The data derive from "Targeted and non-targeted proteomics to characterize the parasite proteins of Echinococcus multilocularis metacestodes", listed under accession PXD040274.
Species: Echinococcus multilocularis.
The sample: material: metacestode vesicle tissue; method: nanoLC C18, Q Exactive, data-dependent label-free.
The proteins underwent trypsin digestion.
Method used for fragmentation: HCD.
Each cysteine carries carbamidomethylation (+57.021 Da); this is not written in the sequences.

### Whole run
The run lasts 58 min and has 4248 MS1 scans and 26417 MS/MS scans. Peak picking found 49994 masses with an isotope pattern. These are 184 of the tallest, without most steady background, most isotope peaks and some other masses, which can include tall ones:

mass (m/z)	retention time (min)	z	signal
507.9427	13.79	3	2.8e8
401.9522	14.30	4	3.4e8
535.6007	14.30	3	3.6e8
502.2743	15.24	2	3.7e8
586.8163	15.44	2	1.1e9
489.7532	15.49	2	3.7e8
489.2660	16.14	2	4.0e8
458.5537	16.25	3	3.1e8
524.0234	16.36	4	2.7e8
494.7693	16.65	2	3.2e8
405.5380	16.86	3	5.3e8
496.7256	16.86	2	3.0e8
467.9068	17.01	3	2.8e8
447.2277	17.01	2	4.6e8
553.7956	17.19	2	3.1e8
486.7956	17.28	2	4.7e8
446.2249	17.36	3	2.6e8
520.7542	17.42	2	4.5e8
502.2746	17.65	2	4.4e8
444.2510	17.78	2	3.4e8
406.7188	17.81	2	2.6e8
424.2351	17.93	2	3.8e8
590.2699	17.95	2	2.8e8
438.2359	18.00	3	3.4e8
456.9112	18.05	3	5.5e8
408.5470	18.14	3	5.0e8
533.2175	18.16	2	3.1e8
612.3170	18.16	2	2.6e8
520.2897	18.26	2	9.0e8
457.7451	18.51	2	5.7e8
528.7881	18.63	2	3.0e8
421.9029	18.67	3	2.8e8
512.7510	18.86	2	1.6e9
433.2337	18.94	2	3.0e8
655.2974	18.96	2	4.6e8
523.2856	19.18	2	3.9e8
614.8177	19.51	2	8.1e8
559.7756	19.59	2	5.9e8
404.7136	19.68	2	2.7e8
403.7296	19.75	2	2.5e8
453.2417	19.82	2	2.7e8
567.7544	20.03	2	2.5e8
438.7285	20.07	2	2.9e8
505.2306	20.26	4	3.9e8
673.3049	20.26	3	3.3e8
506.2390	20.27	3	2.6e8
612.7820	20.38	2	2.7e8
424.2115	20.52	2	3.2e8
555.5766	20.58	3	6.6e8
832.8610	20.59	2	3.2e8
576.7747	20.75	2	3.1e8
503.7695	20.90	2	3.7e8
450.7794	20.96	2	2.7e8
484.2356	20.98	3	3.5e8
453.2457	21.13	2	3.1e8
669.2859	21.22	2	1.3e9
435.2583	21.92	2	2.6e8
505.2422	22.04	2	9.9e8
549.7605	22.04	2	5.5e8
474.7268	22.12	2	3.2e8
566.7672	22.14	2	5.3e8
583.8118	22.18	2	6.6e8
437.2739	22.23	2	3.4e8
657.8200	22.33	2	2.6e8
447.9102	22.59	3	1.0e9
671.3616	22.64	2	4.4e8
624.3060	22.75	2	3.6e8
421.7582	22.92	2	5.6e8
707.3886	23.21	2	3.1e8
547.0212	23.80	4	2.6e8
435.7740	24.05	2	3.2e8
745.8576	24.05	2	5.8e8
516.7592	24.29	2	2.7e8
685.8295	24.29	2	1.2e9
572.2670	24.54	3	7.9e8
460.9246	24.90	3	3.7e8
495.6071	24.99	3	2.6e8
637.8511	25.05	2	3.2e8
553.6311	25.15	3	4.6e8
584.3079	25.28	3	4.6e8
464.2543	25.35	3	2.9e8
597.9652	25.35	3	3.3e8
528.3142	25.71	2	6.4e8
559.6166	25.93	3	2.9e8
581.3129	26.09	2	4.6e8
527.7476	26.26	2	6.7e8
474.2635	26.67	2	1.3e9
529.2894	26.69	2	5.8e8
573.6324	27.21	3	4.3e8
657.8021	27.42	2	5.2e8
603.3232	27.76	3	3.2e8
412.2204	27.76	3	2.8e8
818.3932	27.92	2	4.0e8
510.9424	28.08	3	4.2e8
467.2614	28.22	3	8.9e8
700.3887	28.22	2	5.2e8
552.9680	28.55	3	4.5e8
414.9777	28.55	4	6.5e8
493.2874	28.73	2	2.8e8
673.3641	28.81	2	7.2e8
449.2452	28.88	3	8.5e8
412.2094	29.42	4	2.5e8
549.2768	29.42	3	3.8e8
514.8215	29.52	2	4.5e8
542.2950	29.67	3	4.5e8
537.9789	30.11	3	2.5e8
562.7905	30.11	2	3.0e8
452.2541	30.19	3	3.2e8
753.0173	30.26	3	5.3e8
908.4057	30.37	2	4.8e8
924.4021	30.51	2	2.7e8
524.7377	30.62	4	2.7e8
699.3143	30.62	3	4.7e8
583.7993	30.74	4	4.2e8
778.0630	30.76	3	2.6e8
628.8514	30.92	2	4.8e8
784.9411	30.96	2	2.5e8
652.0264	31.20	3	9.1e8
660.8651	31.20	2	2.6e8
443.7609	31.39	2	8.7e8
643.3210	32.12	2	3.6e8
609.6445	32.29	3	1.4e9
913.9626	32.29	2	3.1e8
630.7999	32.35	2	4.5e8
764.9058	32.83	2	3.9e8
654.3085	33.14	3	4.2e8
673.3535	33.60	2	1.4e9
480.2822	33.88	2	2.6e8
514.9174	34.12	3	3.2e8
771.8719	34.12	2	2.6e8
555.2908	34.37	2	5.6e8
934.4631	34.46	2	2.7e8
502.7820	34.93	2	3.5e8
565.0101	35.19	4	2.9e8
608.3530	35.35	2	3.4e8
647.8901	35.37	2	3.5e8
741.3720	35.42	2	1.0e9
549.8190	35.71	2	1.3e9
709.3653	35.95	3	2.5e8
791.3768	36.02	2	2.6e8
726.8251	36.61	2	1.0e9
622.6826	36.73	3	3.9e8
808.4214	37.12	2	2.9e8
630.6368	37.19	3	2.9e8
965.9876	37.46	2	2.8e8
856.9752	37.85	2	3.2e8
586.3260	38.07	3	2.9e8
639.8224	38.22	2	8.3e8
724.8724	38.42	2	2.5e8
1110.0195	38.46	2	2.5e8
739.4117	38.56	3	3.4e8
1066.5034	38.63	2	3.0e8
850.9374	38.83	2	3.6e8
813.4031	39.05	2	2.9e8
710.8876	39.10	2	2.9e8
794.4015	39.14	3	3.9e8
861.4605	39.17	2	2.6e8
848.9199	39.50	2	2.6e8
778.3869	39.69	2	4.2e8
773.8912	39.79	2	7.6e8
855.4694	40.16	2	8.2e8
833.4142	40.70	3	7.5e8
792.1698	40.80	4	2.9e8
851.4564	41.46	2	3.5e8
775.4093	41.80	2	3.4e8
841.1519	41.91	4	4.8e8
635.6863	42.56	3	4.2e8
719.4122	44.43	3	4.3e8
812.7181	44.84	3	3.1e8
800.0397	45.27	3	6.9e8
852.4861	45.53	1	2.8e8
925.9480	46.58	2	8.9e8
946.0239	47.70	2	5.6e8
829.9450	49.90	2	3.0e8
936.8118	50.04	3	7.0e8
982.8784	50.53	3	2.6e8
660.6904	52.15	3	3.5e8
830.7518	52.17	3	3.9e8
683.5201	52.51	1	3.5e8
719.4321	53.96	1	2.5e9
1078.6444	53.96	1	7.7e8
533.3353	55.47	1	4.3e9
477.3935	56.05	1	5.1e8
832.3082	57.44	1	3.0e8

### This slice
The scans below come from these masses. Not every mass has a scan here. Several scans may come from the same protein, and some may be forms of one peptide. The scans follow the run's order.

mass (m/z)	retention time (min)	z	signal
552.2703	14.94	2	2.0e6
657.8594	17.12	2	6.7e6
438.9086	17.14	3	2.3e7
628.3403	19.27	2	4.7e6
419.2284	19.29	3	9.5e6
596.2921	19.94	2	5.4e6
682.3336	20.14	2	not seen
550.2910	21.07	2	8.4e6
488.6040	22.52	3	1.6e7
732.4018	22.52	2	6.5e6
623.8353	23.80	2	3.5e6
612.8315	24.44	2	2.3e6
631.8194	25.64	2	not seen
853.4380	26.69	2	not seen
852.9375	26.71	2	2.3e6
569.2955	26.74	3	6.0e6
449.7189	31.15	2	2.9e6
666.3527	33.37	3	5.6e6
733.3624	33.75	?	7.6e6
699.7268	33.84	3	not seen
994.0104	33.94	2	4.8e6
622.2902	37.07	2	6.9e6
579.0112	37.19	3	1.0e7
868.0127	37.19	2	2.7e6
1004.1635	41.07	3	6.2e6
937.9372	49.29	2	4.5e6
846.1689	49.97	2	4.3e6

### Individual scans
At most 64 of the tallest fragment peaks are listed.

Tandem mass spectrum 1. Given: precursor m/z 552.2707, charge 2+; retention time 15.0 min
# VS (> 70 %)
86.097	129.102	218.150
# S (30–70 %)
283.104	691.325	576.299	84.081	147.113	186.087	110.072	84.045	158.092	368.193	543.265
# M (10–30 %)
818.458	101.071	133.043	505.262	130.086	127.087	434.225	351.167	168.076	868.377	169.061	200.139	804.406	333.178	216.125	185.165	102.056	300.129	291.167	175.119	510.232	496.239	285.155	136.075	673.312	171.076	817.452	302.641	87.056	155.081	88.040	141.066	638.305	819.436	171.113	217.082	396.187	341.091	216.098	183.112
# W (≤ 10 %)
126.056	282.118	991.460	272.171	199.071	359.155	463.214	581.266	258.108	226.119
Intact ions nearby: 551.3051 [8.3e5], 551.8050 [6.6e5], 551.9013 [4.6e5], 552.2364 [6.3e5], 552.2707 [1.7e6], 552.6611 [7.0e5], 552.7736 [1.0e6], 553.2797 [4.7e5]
Peaks accounted for: 147.113 -> y1; 218.150 -> y2; 333.178 -> y3; 434.225 -> y4; 505.262 -> y5; 576.299 -> y6; 691.325 -> y7; 804.406 -> y8; 186.087 -> b2; 300.129 -> b3; 129.102 -> y1-H2O; 130.086 -> y1-NH3; 200.139 -> y2-H2O; 673.312 -> y7-H2O; 168.076 -> b2-H2O; 169.061 -> b2-NH3; 282.118 -> b3-H2O; 283.104 -> b3-NH3; 396.187 -> b4-NH3; 510.232 -> b5-H2O; 581.266 -> b6-H2O; 868.377 -> b9-H2O; 101.071 -> a1; 158.092 -> a2; 543.265 -> precursor-H2O++; 199.071 -> internal-TD-H2O; 217.082 -> internal-TD; 258.108 -> internal-DAA; 285.155 -> internal-GNI; 359.155 -> internal-DAAT; 84.045 -> imm. Q-NH3; 84.081 -> imm. K-NH3; 86.097 -> imm. L/I; 87.056 -> imm. N; 88.040 -> imm. D
Best hit: QGNIDAATDAK
How sure: 99%
Source protein: Oxysterol-binding protein (A0A068Y1F8)

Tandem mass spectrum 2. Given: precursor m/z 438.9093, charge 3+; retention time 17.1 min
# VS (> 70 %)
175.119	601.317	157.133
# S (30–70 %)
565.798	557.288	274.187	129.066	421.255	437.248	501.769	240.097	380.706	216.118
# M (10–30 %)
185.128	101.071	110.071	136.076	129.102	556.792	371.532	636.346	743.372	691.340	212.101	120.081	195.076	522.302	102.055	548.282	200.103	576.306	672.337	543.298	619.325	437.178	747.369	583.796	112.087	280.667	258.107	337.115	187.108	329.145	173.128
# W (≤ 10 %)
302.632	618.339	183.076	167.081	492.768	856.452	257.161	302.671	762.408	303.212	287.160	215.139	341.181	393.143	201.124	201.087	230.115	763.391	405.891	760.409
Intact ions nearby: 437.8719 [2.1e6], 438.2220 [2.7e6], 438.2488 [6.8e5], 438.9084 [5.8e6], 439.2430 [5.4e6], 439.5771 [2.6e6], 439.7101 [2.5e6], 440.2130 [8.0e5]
Peaks accounted for: 175.119 -> y1; 280.667 -> y4++; 760.409 -> y6; 380.706 -> y6++; 437.248 -> y7++; 501.769 -> y8++; 565.798 -> y9++; 601.317 -> y10++; 185.128 -> b2; 543.298 -> y4-NH3; 672.337 -> y5-NH3; 743.372 -> y6-NH3; 492.768 -> y8-H2O++; 556.792 -> y9-H2O++; 557.288 -> y9-NH3++; 157.133 -> a2; 183.076 -> internal-AE-H2O; 200.103 -> internal-AQ; 201.087 -> internal-AE; 212.101 -> internal-TQ-H2O; 230.115 -> internal-TQ; 240.097 -> internal-QE-H2O; 258.107 -> internal-QE; 329.145 -> internal-AQE; 101.071 -> imm. Q; 102.055 -> imm. E; 112.087 -> imm. R-NH3
Best hit: LAQEIAETQRR
How sure: 99%
Source protein: FAS associated factor 2 (EmuJ_001033500, A0A068YK11)

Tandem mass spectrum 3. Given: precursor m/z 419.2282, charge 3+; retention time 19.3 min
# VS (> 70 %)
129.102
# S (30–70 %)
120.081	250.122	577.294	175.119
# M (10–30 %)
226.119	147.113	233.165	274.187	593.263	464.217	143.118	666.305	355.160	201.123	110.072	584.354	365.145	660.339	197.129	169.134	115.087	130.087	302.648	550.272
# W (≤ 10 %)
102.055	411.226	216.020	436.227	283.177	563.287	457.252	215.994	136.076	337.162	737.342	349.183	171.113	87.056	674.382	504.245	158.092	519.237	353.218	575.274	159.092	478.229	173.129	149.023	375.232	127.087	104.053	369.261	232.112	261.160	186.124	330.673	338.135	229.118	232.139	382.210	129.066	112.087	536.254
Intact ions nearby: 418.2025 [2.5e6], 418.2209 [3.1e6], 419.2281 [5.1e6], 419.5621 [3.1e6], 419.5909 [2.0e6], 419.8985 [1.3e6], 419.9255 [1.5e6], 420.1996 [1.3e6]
Peaks accounted for: 175.119 -> y1; 274.187 -> y2; 504.245 -> y4; 575.274 -> y5; 369.261 -> b3; 584.354 -> b5; 158.092 -> y1-NH3; 127.087 -> b2-NH3++; 87.056 -> imm. N; 112.087 -> imm. R-NH3
Best hit: RLVTNPADDVR
How sure: 90%
Source protein: FAS associated factor 2 (EmuJ_001033500, A0A068YK11)

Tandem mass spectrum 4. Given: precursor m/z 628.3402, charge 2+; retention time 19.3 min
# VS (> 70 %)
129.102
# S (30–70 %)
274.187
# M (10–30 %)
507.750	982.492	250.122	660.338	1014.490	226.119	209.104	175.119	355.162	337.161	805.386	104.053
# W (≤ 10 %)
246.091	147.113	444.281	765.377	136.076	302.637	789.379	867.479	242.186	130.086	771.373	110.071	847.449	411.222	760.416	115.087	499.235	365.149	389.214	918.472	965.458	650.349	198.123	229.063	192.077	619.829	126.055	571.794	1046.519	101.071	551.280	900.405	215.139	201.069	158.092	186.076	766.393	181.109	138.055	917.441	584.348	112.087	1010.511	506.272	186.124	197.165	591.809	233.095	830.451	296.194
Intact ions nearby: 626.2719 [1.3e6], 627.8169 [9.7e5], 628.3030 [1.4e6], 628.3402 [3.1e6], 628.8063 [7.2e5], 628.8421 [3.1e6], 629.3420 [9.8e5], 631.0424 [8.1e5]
The same neutral mass as scan 3, at another charge and at about the same time. Recurring here: scan 3's b5, y1 and y2.
Peaks accounted for: 175.119 -> y1; 274.187 -> y2; 389.214 -> y3; 584.348 -> b5; 982.492 -> b9; 158.092 -> y1-NH3; 965.458 -> b9-NH3; 619.829 -> precursor-NH3++; 112.087 -> imm. R-NH3
Best hit: RLVTNPADDVR
How sure: 90%
Source protein: FAS associated factor 2 (EmuJ_001033500, A0A068YK11)
Another precursor seems to contribute: MNYSGSTAPTVK (2+), giving 147.113 -> y1; 246.091 -> b2; 444.281 -> y4; 760.416 -> y8; 847.449 -> y9; 1010.511 -> y10

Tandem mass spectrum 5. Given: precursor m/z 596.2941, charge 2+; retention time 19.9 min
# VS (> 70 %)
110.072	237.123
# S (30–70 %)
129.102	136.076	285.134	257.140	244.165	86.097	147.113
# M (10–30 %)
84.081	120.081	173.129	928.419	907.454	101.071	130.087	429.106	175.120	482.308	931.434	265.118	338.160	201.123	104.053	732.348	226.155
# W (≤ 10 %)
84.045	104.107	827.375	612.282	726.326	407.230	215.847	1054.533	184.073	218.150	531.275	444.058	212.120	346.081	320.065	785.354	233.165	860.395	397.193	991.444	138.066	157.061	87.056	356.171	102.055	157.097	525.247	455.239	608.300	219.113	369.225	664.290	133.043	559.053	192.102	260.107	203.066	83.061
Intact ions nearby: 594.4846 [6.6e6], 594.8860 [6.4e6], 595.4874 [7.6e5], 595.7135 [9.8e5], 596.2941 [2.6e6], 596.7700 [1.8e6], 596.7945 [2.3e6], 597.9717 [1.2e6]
Peaks accounted for: 147.113 -> y1; 244.165 -> y2; 407.230 -> y3; 608.300 -> y5; 907.454 -> y8; 1054.533 -> y9; 285.134 -> b2; 356.171 -> b3; 455.239 -> b4; 785.354 -> b7; 129.102 -> y1-H2O; 130.087 -> y1-NH3; 226.155 -> y2-H2O; 338.160 -> b3-H2O; 257.140 -> a2; 219.113 -> internal-FA; 84.045 -> imm. E-H2O; 84.081 -> imm. K-NH3; 87.056 -> imm. N; 102.055 -> imm. E; 110.072 -> imm. H; 120.081 -> imm. F; 136.076 -> imm. Y
Best hit: HFAVESNYPK
How sure: 99%
Source protein: FAS associated factor 2 (EmuJ_001033500, A0A068YK11)

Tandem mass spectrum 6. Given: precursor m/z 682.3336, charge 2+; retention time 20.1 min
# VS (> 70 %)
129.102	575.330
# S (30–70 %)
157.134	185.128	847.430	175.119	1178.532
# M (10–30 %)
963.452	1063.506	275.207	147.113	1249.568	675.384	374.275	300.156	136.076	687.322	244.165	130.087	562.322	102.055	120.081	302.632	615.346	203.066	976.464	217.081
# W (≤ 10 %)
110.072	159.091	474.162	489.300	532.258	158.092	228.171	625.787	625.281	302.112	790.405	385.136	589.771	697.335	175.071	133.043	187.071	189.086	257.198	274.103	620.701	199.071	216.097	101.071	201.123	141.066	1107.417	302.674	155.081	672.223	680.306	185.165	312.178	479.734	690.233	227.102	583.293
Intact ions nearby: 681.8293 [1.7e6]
Peaks accounted for: 147.113 -> y1; 275.207 -> y2; 374.275 -> y3; 489.300 -> y4; 675.384 -> y5; 790.405 -> y6; 847.430 -> y7; 976.464 -> y8; 1063.506 -> y9; 532.258 -> y9++; 1178.532 -> y10; 589.771 -> y10++; 1249.568 -> y11; 625.281 -> y11++; 185.128 -> b2; 300.156 -> b3; 129.102 -> y1-H2O; 130.087 -> y1-NH3; 257.198 -> y2-H2O; 479.734 -> y8-H2O++; 157.134 -> a2; 175.071 -> internal-DS-CO; 187.071 -> internal-AD; 189.086 -> internal-SE-CO; 199.071 -> internal-SE-H2O; 203.066 -> internal-DS; 217.081 -> internal-SE; 228.171 -> internal-VK; 274.103 -> internal-ADS; 302.112 -> internal-DW; 474.162 -> internal-GDWD; 102.055 -> imm. E; 159.091 -> imm. W; 625.787 -> y11++ 13C
Best hit: IADSEGDWDVKK via the M+1 peak
How sure: 99%
Source protein: Hypothetical transcript (EmuJ_000097300, A0A087VYE7)

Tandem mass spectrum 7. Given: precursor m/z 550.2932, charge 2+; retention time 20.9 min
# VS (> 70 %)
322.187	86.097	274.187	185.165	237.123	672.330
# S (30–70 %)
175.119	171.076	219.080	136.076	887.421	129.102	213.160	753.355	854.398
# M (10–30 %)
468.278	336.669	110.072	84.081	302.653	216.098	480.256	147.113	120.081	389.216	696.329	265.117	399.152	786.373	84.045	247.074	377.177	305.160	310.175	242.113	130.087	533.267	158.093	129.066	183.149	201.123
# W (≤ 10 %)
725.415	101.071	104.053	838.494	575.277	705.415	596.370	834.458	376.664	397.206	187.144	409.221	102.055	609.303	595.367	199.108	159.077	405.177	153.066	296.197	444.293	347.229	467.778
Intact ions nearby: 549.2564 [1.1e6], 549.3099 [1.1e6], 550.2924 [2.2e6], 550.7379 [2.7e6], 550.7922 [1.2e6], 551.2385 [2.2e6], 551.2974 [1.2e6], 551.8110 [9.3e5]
Compared with scan 3, this peptide measures about 156.09 Da lighter. Recurring here: that scan's y1, y2 and y5.
Peaks accounted for: 175.119 -> y1; 274.187 -> y2; 389.216 -> y3; 575.277 -> y5; 672.330 -> y6; 336.669 -> y6++; 786.373 -> y7; 887.421 -> y8; 213.160 -> b2; 158.093 -> y1-NH3; 296.197 -> b3-H2O; 185.165 -> a2; 399.152 -> internal-PADD; 86.097 -> imm. L/I
Best hit: LVTNPADDVR
How sure: 99%
Source protein: FAS associated factor 2 (EmuJ_001033500, A0A068YK11)
Another precursor seems to contribute: DMTGSEASFR (2+), giving 247.074 -> b2; 322.187 -> y2; 409.221 -> y3; 480.256 -> y4; 609.303 -> y5; 696.329 -> y6; 753.355 -> y7; 854.398 -> y8

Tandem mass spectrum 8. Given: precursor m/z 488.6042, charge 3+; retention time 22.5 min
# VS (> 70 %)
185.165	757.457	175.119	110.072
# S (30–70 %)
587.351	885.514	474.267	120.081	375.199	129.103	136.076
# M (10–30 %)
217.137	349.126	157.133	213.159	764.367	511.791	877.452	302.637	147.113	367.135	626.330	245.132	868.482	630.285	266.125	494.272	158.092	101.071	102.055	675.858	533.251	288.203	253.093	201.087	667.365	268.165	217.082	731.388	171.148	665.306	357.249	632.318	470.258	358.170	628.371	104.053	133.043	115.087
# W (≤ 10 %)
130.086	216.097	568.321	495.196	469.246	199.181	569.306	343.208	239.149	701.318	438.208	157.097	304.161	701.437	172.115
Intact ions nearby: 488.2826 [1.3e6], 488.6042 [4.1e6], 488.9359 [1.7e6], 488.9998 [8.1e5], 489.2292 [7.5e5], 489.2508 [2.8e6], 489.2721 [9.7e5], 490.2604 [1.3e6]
Peaks accounted for: 175.119 -> y1; 304.161 -> y2; 375.199 -> y3; 474.267 -> y4; 587.351 -> y5; 757.457 -> y7; 885.514 -> y8; 511.791 -> y9++; 569.306 -> y10++; 626.330 -> y11++; 675.858 -> y12++; 213.159 -> b2; 764.367 -> b7; 877.452 -> b8; 158.092 -> y1-NH3; 358.170 -> y3-NH3; 868.482 -> y8-NH3; 185.165 -> a2; 201.087 -> internal-AE; 253.093 -> internal-DH; 266.125 -> internal-HQ; 367.135 -> internal-NDH; 495.196 -> internal-NDHQ; 101.071 -> imm. Q; 102.055 -> imm. E; 110.072 -> imm. H
Best hit: IVNDHQGILVAER
How sure: 99%
Source protein: FAS associated factor 2 (EmuJ_001033500, A0A068YK11)

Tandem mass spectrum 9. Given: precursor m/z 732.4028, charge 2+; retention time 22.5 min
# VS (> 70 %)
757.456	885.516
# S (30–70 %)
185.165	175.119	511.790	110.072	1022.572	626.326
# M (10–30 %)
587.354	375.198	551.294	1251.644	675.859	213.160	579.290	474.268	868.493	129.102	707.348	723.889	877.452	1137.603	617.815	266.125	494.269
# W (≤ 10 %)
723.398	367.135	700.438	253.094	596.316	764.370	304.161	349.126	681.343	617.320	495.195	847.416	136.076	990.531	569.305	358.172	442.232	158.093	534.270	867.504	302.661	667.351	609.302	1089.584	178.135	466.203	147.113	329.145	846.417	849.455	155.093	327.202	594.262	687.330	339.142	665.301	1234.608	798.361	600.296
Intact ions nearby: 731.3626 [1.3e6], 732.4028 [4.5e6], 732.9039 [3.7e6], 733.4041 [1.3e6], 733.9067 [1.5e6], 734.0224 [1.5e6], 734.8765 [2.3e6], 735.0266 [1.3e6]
Same neutral mass as scan 8, in a different charge state and at about the same time. Shared peaks include scan 8's y4, y5, y7, y8, y9++, y10++, y11++ and y12++.
Peaks accounted for: 175.119 -> y1; 304.161 -> y2; 375.198 -> y3; 474.268 -> y4; 587.354 -> y5; 700.438 -> y6; 757.456 -> y7; 885.516 -> y8; 1022.572 -> y9; 511.790 -> y9++; 1137.603 -> y10; 569.305 -> y10++; 1251.644 -> y11; 626.326 -> y11++; 675.859 -> y12++; 213.160 -> b2; 327.202 -> b3; 442.232 -> b4; 579.290 -> b5; 707.348 -> b6; 764.370 -> b7; 877.452 -> b8; 990.531 -> b9; 158.093 -> y1-NH3; 358.172 -> y3-NH3; 867.504 -> y8-H2O; 868.493 -> y8-NH3; 1234.608 -> y11-NH3; 617.320 -> y11-H2O++; 617.815 -> y11-NH3++; 667.351 -> y12-NH3++; 185.165 -> a2; 551.294 -> a5; 849.455 -> a8; 723.398 -> precursor-H2O++; 723.889 -> precursor-NH3++; 253.094 -> internal-DH; 266.125 -> internal-HQ; 329.145 -> internal-VND; 367.135 -> internal-NDH; 466.203 -> internal-VNDH; 495.195 -> internal-NDHQ; 110.072 -> imm. H
Best hit: IVNDHQGILVAER
How sure: 99%
Source protein: FAS associated factor 2 (EmuJ_001033500, A0A068YK11)

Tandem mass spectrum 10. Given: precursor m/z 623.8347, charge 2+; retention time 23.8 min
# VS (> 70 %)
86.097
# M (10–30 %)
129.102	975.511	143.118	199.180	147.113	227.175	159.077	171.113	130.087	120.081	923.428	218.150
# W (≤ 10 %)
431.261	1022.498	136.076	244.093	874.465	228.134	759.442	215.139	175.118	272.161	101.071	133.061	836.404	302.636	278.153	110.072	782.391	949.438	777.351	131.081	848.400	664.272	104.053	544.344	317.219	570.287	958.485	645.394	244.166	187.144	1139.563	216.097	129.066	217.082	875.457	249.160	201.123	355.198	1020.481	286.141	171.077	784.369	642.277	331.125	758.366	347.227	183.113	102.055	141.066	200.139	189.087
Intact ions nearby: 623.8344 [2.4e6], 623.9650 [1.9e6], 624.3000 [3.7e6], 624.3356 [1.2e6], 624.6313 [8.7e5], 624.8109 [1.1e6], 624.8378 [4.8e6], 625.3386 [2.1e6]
Peaks accounted for: 147.113 -> y1; 218.150 -> y2; 317.219 -> y3; 431.261 -> y4; 544.344 -> y5; 645.394 -> y6; 759.442 -> y7; 874.465 -> y8; 975.511 -> y9; 159.077 -> b2; 272.161 -> b3; 129.102 -> y1-H2O; 130.087 -> y1-NH3; 200.139 -> y2-H2O; 201.123 -> y2-NH3; 958.485 -> y9-NH3; 141.066 -> b2-H2O; 355.198 -> b4-H2O; 131.081 -> a2; 244.166 -> a3; 143.118 -> internal-GI-CO; 171.113 -> internal-GI; 187.144 -> internal-IT-CO; 189.087 -> internal-TD-CO; 215.139 -> internal-IT; 216.097 -> internal-NT; 217.082 -> internal-TD; 228.134 -> internal-LN; 331.125 -> internal-TDN; 86.097 -> imm. L/I
Best hit: TGITDNTLNVAK
How sure: 99%
Source protein: BTB POZ domain containing 6 (EmuJ_000534400, A0A068Y0Q2)

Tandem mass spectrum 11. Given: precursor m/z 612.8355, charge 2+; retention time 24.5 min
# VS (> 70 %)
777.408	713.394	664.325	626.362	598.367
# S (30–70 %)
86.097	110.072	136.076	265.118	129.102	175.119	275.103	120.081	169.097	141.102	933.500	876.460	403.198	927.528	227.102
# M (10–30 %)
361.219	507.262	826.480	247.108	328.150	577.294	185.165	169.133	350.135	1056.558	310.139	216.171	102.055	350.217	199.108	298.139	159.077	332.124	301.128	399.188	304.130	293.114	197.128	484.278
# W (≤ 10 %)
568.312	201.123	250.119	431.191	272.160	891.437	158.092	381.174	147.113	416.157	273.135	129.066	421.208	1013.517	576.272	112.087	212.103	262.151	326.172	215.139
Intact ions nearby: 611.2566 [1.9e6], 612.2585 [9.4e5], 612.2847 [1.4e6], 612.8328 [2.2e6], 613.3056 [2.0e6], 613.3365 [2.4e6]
Peaks accounted for: 175.119 -> y1; 201.123 -> b2; 272.160 -> b3; 598.367 -> b6; 158.092 -> y1-NH3; 110.072 -> imm. H; 112.087 -> imm. R-NH3
Best hit: TVARVASNNHR
How sure: 30%
Source protein: Cytoskeleton associated protein CAP Gly containing ankyrin repeats (EmuJ_000936600, A0A068YH60), if the peptide is right
Another precursor seems to contribute: EYGVISTDVSR (2+), giving 262.151 -> y2; 293.114 -> b2; 350.135 -> b3; 361.219 -> y3; 577.294 -> y5; 664.325 -> y6; 777.408 -> y7; 933.500 -> y9

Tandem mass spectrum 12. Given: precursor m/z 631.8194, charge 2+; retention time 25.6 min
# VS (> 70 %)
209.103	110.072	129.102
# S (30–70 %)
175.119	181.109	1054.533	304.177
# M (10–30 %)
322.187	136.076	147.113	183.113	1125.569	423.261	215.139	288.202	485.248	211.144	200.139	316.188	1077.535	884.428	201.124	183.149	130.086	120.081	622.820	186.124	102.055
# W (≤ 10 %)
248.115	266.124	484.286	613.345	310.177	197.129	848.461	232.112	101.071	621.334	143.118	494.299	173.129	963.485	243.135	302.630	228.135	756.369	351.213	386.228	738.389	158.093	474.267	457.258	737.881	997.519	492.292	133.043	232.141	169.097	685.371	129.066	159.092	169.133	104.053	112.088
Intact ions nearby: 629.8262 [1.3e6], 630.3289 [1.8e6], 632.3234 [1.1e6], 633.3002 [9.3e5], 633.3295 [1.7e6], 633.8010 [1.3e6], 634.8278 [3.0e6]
Peaks accounted for: 175.119 -> y1; 288.202 -> y2; 756.369 -> y6; 884.428 -> y7; 997.519 -> y8; 1054.533 -> y9; 1125.569 -> y10; 209.103 -> b2; 266.124 -> b3; 158.093 -> y1-NH3; 248.115 -> b3-H2O; 181.109 -> a2; 129.066 -> internal-AG; 101.071 -> imm. Q; 104.053 -> imm. M; 110.072 -> imm. H; 112.088 -> imm. R-NH3; 136.076 -> imm. Y
Best hit: HAGIQMSSYLR
How sure: 99%
Source protein: BTB POZ domain containing 6 (EmuJ_000534400, A0A068Y0Q2)

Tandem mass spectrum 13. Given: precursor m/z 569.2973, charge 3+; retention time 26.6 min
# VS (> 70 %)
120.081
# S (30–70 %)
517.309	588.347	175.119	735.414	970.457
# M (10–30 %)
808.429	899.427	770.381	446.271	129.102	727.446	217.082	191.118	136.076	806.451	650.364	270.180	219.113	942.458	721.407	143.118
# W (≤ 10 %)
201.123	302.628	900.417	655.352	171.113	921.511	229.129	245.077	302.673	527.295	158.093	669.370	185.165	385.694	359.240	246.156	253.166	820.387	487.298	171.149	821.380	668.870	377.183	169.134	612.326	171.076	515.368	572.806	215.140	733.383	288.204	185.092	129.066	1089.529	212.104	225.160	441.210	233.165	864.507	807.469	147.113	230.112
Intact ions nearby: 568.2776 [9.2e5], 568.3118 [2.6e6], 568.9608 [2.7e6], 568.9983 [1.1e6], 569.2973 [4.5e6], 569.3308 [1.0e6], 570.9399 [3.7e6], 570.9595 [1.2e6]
Peaks accounted for: 175.119 -> y1; 246.156 -> y2; 359.240 -> y3; 446.271 -> y4; 517.309 -> y5; 588.347 -> y6; 735.414 -> y7; 806.451 -> y8; 527.295 -> b4; 655.352 -> b5; 770.381 -> b6; 385.694 -> b6++; 899.427 -> b7; 970.457 -> b8; 158.093 -> y1-NH3; 229.129 -> y2-NH3; 253.166 -> b2-NH3; 191.118 -> b3-NH3++; 377.183 -> b6-NH3++; 441.210 -> b7-H2O++; 942.458 -> a8; 201.123 -> internal-SL; 212.104 -> internal-AAS-H2O; 217.082 -> internal-DE-CO; 219.113 -> internal-AF; 230.112 -> internal-AAS; 245.077 -> internal-DE; 120.081 -> imm. F
Best hit: LRQEQDEAFAASLAR via the M+1 peak
How sure: 99%
Source protein: FAS associated factor 2 (EmuJ_001033500, A0A068YK11)

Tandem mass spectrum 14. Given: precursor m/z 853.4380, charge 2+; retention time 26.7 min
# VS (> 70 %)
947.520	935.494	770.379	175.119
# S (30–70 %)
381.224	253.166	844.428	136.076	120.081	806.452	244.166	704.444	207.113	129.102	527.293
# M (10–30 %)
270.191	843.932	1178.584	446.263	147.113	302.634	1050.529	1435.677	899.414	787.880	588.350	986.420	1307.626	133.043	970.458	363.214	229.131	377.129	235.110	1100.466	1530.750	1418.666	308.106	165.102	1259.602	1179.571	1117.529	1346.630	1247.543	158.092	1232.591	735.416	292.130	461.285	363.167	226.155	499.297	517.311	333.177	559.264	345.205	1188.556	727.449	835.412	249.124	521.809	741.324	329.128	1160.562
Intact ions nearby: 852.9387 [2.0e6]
Peaks accounted for: 175.119 -> y1; 517.311 -> y5; 588.350 -> y6; 735.416 -> y7; 806.452 -> y8; 935.494 -> y9; 1050.529 -> y10; 1178.584 -> y11; 1307.626 -> y12; 1435.677 -> y13; 270.191 -> b2; 527.293 -> b4; 770.379 -> b6; 899.414 -> b7; 970.458 -> b8; 1117.529 -> b9; 559.264 -> b9++; 1188.556 -> b10; 1259.602 -> b11; 1346.630 -> b12; 1530.750 -> b14; 158.092 -> y1-NH3; 229.131 -> y2-NH3; 499.297 -> y5-H2O; 1160.562 -> y11-H2O; 1418.666 -> y13-NH3; 787.880 -> y14-NH3++; 253.166 -> b2-NH3; 381.224 -> b3-NH3; 843.932 -> precursor-H2O++; 844.428 -> precursor-NH3++; 120.081 -> imm. F
Best hit: LRQEQDEAFAASLAR via the M+1 peak
How sure: 99%
Source protein: FAS associated factor 2 (EmuJ_001033500, A0A068YK11)

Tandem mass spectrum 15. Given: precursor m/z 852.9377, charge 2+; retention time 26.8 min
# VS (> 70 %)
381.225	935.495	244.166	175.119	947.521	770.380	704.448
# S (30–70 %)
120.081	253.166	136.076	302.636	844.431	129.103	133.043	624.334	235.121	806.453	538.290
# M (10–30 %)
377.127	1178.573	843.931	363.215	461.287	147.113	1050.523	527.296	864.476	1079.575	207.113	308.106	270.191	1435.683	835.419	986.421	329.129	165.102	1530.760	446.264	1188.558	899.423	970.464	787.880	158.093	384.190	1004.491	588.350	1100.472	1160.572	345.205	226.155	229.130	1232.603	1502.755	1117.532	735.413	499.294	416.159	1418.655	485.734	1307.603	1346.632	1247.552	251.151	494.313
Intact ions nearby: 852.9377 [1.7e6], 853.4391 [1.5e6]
Peaks accounted for: 175.119 -> y1; 588.350 -> y6; 735.413 -> y7; 806.453 -> y8; 935.495 -> y9; 1050.523 -> y10; 1178.573 -> y11; 1307.603 -> y12; 1435.683 -> y13; 270.191 -> b2; 527.296 -> b4; 770.380 -> b6; 899.423 -> b7; 970.464 -> b8; 485.734 -> b8++; 1117.532 -> b9; 1188.558 -> b10; 1346.632 -> b12; 1530.760 -> b14; 158.093 -> y1-NH3; 229.130 -> y2-NH3; 499.294 -> y5-H2O; 1160.572 -> y11-H2O; 1418.655 -> y13-NH3; 787.880 -> y14-NH3++; 253.166 -> b2-NH3; 381.225 -> b3-NH3; 1502.755 -> a14; 843.931 -> precursor-H2O++; 844.431 -> precursor-NH3++; 120.081 -> imm. F
Best hit: LRQEQDEAFAASLAR
How sure: 99%
Source protein: FAS associated factor 2 (EmuJ_001033500, A0A068YK11)

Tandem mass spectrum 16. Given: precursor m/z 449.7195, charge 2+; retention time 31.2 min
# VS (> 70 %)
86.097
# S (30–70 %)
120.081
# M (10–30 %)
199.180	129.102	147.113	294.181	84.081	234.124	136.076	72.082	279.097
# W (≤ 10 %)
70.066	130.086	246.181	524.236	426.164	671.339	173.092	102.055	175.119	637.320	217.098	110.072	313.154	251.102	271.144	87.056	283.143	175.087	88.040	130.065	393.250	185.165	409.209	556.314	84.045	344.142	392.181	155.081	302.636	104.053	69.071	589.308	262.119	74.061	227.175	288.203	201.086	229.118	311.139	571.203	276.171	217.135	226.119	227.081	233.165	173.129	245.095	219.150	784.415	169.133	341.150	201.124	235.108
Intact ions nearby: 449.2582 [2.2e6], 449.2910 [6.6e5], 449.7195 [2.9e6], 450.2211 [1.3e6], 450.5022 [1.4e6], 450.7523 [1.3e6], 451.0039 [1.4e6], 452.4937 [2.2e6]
Peaks accounted for: 147.113 -> y1; 294.181 -> y2; 409.209 -> y3; 524.236 -> y4; 637.320 -> y5; 262.119 -> b2; 129.102 -> y1-H2O; 130.086 -> y1-NH3; 276.171 -> y2-H2O; 392.181 -> y3-NH3; 245.095 -> b2-NH3; 87.056 -> a1; 234.124 -> a2; 201.124 -> internal-ID-CO; 229.118 -> internal-ID; 84.081 -> imm. K-NH3; 86.097 -> imm. L/I; 88.040 -> imm. D; 120.081 -> imm. F
Best hit: NFIDDFK
How sure: 99%
Source protein: FAS associated factor 2 (EmuJ_001033500, A0A068YK11)

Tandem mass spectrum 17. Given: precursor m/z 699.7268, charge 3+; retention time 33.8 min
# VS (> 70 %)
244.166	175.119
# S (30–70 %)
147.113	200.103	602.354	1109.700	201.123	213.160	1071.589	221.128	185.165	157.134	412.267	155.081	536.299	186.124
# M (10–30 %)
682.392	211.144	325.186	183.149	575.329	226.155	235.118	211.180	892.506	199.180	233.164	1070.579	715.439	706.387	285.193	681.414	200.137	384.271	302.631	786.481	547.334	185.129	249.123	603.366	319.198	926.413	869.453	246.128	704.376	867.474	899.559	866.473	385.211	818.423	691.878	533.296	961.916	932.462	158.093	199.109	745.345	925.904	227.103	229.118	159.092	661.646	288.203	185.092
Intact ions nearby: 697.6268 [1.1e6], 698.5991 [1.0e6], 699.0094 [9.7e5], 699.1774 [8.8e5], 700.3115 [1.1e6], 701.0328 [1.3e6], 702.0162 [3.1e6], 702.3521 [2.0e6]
Peaks accounted for: 147.113 -> y1; 319.198 -> y3; 602.354 -> y6; 715.439 -> y7; 786.481 -> y8; 899.559 -> y9; 1109.700 -> y11; 892.506 -> y18++; 200.103 -> b3; 201.123 -> y2-NH3; 385.211 -> internal-PSVT
Best hit: GAAISTDGEGKPIIALPSVTAK via the M+1 peak
How sure: 90%
Source protein: Acetyl coenzyme A hydrolase transferase (EmuJ_001088400, A0A068YM46)

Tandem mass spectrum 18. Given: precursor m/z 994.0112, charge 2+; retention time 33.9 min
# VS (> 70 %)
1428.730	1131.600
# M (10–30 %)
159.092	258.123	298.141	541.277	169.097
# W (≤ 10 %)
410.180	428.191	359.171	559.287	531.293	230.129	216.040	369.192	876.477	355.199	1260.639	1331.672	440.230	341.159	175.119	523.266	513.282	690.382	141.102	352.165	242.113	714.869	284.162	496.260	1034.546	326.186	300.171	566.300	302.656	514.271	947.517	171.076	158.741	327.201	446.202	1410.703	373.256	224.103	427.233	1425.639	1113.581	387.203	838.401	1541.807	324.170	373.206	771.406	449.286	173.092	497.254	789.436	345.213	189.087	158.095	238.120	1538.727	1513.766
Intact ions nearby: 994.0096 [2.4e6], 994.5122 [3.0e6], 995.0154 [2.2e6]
Peaks accounted for: 175.119 -> y1; 373.256 -> y3; 690.382 -> y6; 876.477 -> y8; 947.517 -> y9; 1034.546 -> y10; 1131.600 -> y11; 566.300 -> y11++; 1260.639 -> y12; 1331.672 -> y13; 1428.730 -> y14; 714.869 -> y14++; 1541.807 -> y15; 771.406 -> y15++; 258.123 -> b2; 359.171 -> b3; 446.202 -> b4; 559.287 -> b5; 1113.581 -> y11-H2O; 341.159 -> b3-H2O; 428.191 -> b4-H2O; 541.277 -> b5-H2O; 838.401 -> b8-H2O; 230.129 -> a2; 531.293 -> a5; 141.102 -> internal-PA-CO; 169.097 -> internal-PA; 171.076 -> internal-TS-H2O; 173.092 -> internal-AT; 189.087 -> internal-TS; 298.141 -> internal-PAE; 373.206 -> internal-ATSL; 159.092 -> imm. W
Best hit: WATSLPAEPSASVSTEVVR
How sure: 99%
Source protein: FAS associated factor 2 (EmuJ_001033500, A0A068YK11)

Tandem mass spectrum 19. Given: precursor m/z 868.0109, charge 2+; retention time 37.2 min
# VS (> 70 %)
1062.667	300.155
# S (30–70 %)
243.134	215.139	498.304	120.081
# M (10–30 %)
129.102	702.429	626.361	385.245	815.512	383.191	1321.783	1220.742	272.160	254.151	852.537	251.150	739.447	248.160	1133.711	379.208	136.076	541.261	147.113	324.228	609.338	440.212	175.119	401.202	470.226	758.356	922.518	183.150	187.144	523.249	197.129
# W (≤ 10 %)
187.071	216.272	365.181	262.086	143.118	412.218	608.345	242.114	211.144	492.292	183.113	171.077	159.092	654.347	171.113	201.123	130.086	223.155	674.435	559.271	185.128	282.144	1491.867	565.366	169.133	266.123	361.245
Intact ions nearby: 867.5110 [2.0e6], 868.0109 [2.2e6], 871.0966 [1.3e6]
Peaks accounted for: 147.113 -> y1; 248.160 -> y2; 361.245 -> y3; 498.304 -> y4; 626.361 -> y5; 739.447 -> y6; 852.537 -> y7; 1062.667 -> y9; 1133.711 -> y10; 1220.742 -> y11; 1321.783 -> y12; 243.134 -> b2; 300.155 -> b3; 129.102 -> y1-H2O; 130.086 -> y1-NH3; 609.338 -> y5-NH3; 282.144 -> b3-H2O; 654.347 -> b7-H2O; 215.139 -> a2; 272.160 -> a3; 143.118 -> internal-GL-CO; 171.113 -> internal-GL; 183.150 -> internal-PI-CO; 187.071 -> internal-EG; 211.144 -> internal-PI; 223.155 -> internal-HI-CO; 251.150 -> internal-HI; 266.123 -> internal-QH; 324.228 -> internal-PIL; 379.208 -> internal-IQH; 401.202 -> internal-EGLT; 492.292 -> internal-LIQH; 565.366 -> internal-PILIQ; 702.429 -> internal-PILIQH
Best hit: IEGLTSAPILIQHITK via the M+1 peak
How sure: 99%
Source protein: FAS associated factor 2 (EmuJ_001033500, A0A068YK11)

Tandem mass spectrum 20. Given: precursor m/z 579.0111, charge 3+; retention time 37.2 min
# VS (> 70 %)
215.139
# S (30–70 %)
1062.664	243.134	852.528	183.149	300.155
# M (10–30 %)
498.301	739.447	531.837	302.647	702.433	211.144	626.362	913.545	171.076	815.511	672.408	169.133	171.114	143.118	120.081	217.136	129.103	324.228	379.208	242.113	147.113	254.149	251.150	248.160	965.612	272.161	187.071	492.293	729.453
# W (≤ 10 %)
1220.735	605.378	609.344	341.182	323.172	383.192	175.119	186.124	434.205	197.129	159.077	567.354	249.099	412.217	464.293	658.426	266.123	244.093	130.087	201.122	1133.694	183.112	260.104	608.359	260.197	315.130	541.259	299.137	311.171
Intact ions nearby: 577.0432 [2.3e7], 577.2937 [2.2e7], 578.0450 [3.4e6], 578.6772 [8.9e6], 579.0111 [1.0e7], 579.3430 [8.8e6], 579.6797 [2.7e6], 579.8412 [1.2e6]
Peaks accounted for: 147.113 -> y1; 248.160 -> y2; 498.301 -> y4; 626.362 -> y5; 739.447 -> y6; 852.528 -> y7; 965.612 -> y8; 1062.664 -> y9; 531.837 -> y9++; 1133.694 -> y10; 567.354 -> y10++; 1220.735 -> y11; 243.134 -> b2; 300.155 -> b3; 129.103 -> y1-H2O; 130.087 -> y1-NH3; 215.139 -> a2; 272.161 -> a3; 143.118 -> internal-GL-CO; 159.077 -> internal-SA; 171.114 -> internal-GL; 183.149 -> internal-PI-CO; 187.071 -> internal-EG; 211.144 -> internal-PI; 251.150 -> internal-HI; 266.123 -> internal-QH; 324.228 -> internal-PIL; 379.208 -> internal-IQH; 492.293 -> internal-LIQH; 702.433 -> internal-PILIQH
Best hit: IEGLTSAPILIQHITK via the M+1 peak
How sure: 99%
Source protein: FAS associated factor 2 (EmuJ_001033500, A0A068YK11)

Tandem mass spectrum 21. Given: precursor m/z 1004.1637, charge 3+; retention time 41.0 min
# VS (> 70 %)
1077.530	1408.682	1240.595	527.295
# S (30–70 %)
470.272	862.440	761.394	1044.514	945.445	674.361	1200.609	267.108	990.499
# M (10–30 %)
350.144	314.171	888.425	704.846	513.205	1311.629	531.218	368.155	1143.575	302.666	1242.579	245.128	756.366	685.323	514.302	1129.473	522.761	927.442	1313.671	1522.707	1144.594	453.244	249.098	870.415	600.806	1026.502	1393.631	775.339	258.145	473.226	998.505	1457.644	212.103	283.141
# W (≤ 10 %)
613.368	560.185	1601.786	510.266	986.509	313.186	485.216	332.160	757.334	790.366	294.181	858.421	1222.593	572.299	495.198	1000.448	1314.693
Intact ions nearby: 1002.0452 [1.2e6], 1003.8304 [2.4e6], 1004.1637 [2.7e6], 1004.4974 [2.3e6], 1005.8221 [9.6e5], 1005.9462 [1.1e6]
Peaks accounted for: 470.272 -> y4; 527.295 -> y5; 674.361 -> y6; 761.394 -> y7; 862.440 -> y8; 990.499 -> y9; 1077.530 -> y10; 1240.595 -> y11; 1311.629 -> y12; 1408.682 -> y13; 704.846 -> y13++; 267.108 -> b2; 368.155 -> b3; 531.218 -> b4; 775.339 -> b6; 888.425 -> b7; 945.445 -> b8; 473.226 -> b8++; 1044.514 -> b9; 522.761 -> b9++; 1143.575 -> b10; 572.299 -> b10++; 1200.609 -> b11; 600.806 -> b11++; 1601.786 -> b15; 453.244 -> y4-NH3; 510.266 -> y5-NH3; 1222.593 -> y11-H2O; 249.098 -> b2-H2O; 350.144 -> b3-H2O; 513.205 -> b4-H2O; 757.334 -> b6-H2O; 870.415 -> b7-H2O; 927.442 -> b8-H2O; 1026.502 -> b9-H2O; 212.103 -> internal-NP; 245.128 -> internal-PF; 258.145 -> internal-GLS; 283.141 -> internal-NPA; 313.186 -> internal-GVVG; 332.160 -> internal-PAY; 514.302 -> internal-PFIGV; 613.368 -> internal-PFIGVV
Best hit: EHTYPFIGVVGLSSNPAYSQTSFGPPTR via the M+1 peak
How sure: 99%
Source protein: FAS associated factor 2 (EmuJ_001033500, A0A068YK11)

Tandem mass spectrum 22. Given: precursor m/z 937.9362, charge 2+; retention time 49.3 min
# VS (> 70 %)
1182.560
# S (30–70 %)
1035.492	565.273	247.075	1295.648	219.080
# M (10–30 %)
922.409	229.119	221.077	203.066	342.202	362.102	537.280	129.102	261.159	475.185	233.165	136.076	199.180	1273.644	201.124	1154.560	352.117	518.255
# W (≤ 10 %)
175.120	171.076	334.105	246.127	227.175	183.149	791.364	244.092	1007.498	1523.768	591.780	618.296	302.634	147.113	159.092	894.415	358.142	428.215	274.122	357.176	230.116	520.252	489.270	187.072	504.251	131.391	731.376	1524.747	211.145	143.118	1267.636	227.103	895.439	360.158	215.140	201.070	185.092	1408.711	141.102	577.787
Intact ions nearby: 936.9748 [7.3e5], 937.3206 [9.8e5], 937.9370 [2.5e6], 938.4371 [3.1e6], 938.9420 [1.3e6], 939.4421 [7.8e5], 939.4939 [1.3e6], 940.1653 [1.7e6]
Peaks accounted for: 221.077 -> y2; 352.117 -> y3; 187.072 -> b2; 244.092 -> b3; 357.176 -> b4; 428.215 -> b5; 565.273 -> b6; 791.364 -> b8; 922.409 -> b9; 1035.492 -> b10; 518.255 -> b10++; 1182.560 -> b11; 591.780 -> b11++; 1295.648 -> b12; 1408.711 -> b13; 1523.768 -> b14; 203.066 -> y2-H2O; 334.105 -> y3-H2O; 537.280 -> a6; 894.415 -> a9; 1007.498 -> a10; 1154.560 -> a11; 199.180 -> internal-IL-CO; 201.124 -> internal-LD-CO; 219.080 -> internal-DM-CO; 227.103 -> internal-PE; 227.175 -> internal-IL; 229.119 -> internal-LD; 233.165 -> internal-LF-CO; 247.075 -> internal-DM; 261.159 -> internal-LF; 342.202 -> internal-ILD; 358.142 -> internal-PEM; 360.158 -> internal-LDM; 362.102 -> internal-DMD; 475.185 -> internal-LDMD; 489.270 -> internal-FILD; 618.296 -> internal-PEMLF; 731.376 -> internal-PEMLFI
Best hit: DAGLAHPEMLFILDMDS
How sure: 99%
Source protein: FAS associated factor 2 (EmuJ_001033500, A0A068YK11)

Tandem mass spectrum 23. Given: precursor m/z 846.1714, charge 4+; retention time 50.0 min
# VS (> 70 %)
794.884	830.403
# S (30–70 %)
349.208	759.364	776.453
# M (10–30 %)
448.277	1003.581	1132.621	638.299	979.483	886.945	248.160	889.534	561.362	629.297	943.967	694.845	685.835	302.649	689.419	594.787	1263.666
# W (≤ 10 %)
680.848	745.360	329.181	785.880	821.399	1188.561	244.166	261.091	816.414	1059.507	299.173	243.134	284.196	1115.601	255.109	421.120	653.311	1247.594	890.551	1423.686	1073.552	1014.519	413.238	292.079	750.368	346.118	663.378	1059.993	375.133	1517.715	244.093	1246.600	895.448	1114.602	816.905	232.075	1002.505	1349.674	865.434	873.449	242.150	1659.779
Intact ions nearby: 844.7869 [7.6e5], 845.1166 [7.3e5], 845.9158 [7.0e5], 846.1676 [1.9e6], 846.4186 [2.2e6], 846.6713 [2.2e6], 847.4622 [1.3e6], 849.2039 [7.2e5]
Peaks accounted for: 248.160 -> y2; 349.208 -> y3; 448.277 -> y4; 561.362 -> y5; 689.419 -> y6; 776.453 -> y7; 889.534 -> y8; 1003.581 -> y9; 1132.621 -> y10; 1263.666 -> y11; 1423.686 -> y12; 284.196 -> b3; 413.238 -> b4; 663.378 -> b6; 865.434 -> b8; 1002.505 -> b9; 1073.552 -> b10; 1188.561 -> b11; 594.787 -> b11++; 638.299 -> b12++; 694.845 -> b13++; 1517.715 -> b14; 759.364 -> b14++; 794.884 -> b15++; 1659.779 -> b16; 830.403 -> b16++; 886.945 -> b17++; 943.967 -> b18++; 979.483 -> b19++; 1059.507 -> b20++; 1114.602 -> y10-H2O; 1115.601 -> y10-NH3; 629.297 -> b12-H2O++; 685.835 -> b13-H2O++; 750.368 -> b14-H2O++; 785.880 -> b15-H2O++; 821.399 -> b16-H2O++; 232.075 -> internal-AC; 242.150 -> internal-QL; 243.134 -> internal-LE; 244.093 -> internal-EN; 261.091 -> internal-ME; 292.079 -> internal-CM; 299.173 -> internal-AIN; 329.181 -> internal-LSQ; 346.118 -> internal-NAC; 375.133 -> internal-MEN; 421.120 -> internal-CME
Best hit: GLLELHSDHADSLEAAINACMENLSQLVTTK via the M+1 peak
How sure: 99%
Source protein: Hypothetical transcript (EmuJ_000097300, A0A087VYE7)

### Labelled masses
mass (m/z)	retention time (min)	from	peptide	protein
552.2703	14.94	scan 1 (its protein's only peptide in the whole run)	QGNIDAATDAK	Oxysterol-binding protein (A0A068Y1F8) (rests on one peptide)
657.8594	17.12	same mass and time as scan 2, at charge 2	LAQEIAETQRR	FAS associated factor 2 (A0A068YK11)
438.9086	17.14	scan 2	LAQEIAETQRR	FAS associated factor 2 (A0A068YK11)
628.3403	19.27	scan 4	RLVTNPADDVR	FAS associated factor 2 (A0A068YK11)
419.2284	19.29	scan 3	RLVTNPADDVR	FAS associated factor 2 (A0A068YK11)
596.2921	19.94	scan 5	HFAVESNYPK	FAS associated factor 2 (A0A068YK11)
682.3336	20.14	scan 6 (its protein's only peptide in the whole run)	IADSEGDWDVKK via the M+1 peak	Hypothetical transcript (A0A087VYE7) (rests on one peptide)
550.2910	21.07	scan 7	LVTNPADDVR	FAS associated factor 2 (A0A068YK11)
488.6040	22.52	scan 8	IVNDHQGILVAER	FAS associated factor 2 (A0A068YK11)
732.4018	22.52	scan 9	IVNDHQGILVAER	FAS associated factor 2 (A0A068YK11)
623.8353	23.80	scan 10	TGITDNTLNVAK	BTB POZ domain containing 6 (A0A068Y0Q2)
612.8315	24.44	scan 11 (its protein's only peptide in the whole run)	TVARVASNNHR (only a guess)	Cytoskeleton associated protein CAP Gly containing ankyrin repeats (A0A068YH60), if the peptide is right (rests on one peptide)
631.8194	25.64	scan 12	HAGIQMSSYLR	BTB POZ domain containing 6 (A0A068Y0Q2)
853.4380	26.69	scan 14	LRQEQDEAFAASLAR via the M+1 peak	FAS associated factor 2 (A0A068YK11)
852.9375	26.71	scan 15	LRQEQDEAFAASLAR	FAS associated factor 2 (A0A068YK11)
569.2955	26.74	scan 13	LRQEQDEAFAASLAR via the M+1 peak	FAS associated factor 2 (A0A068YK11)
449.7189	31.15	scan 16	NFIDDFK	FAS associated factor 2 (A0A068YK11)
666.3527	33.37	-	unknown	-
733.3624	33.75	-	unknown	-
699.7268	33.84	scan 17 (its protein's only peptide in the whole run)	GAAISTDGEGKPIIALPSVTAK via the M+1 peak	Acetyl coenzyme A hydrolase transferase (A0A068YM46) (rests on one peptide)
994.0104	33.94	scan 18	WATSLPAEPSASVSTEVVR	FAS associated factor 2 (A0A068YK11)
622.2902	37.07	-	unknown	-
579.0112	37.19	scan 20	IEGLTSAPILIQHITK via the M+1 peak	FAS associated factor 2 (A0A068YK11)
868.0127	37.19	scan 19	IEGLTSAPILIQHITK via the M+1 peak	FAS associated factor 2 (A0A068YK11)
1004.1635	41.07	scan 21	EHTYPFIGVVGLSSNPAYSQTSFGPPTR via the M+1 peak	FAS associated factor 2 (A0A068YK11)
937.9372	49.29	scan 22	DAGLAHPEMLFILDMDS	FAS associated factor 2 (A0A068YK11)
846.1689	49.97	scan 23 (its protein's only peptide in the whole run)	GLLELHSDHADSLEAAINACMENLSQLVTTK via the M+1 peak	Hypothetical transcript (A0A087VYE7) (rests on one peptide)

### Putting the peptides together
- Scans 2, 3, 4, 5, 7, 8, 9, 13, 14, 15, 16, 18, 19, 20, 21 and 22: 11 peptides of FAS associated factor 2 (EmuJ_001033500, A0A068YK11). These scans cover residues 88-105, 208-235, 242-270, 282-296, 314-324, 339-357, 394-403 and 454-470 of its 470 residues.
- Scans 6 and 23: 2 peptides of Hypothetical transcript (EmuJ_000097300, A0A087VYE7). These scans cover residues 1076-1118 of its 1156 residues.
- Scans 10 and 12: 2 peptides of BTB POZ domain containing 6 (EmuJ_000534400, A0A068Y0Q2). These scans cover residues 608-619 and 800-810 of its 1002 residues.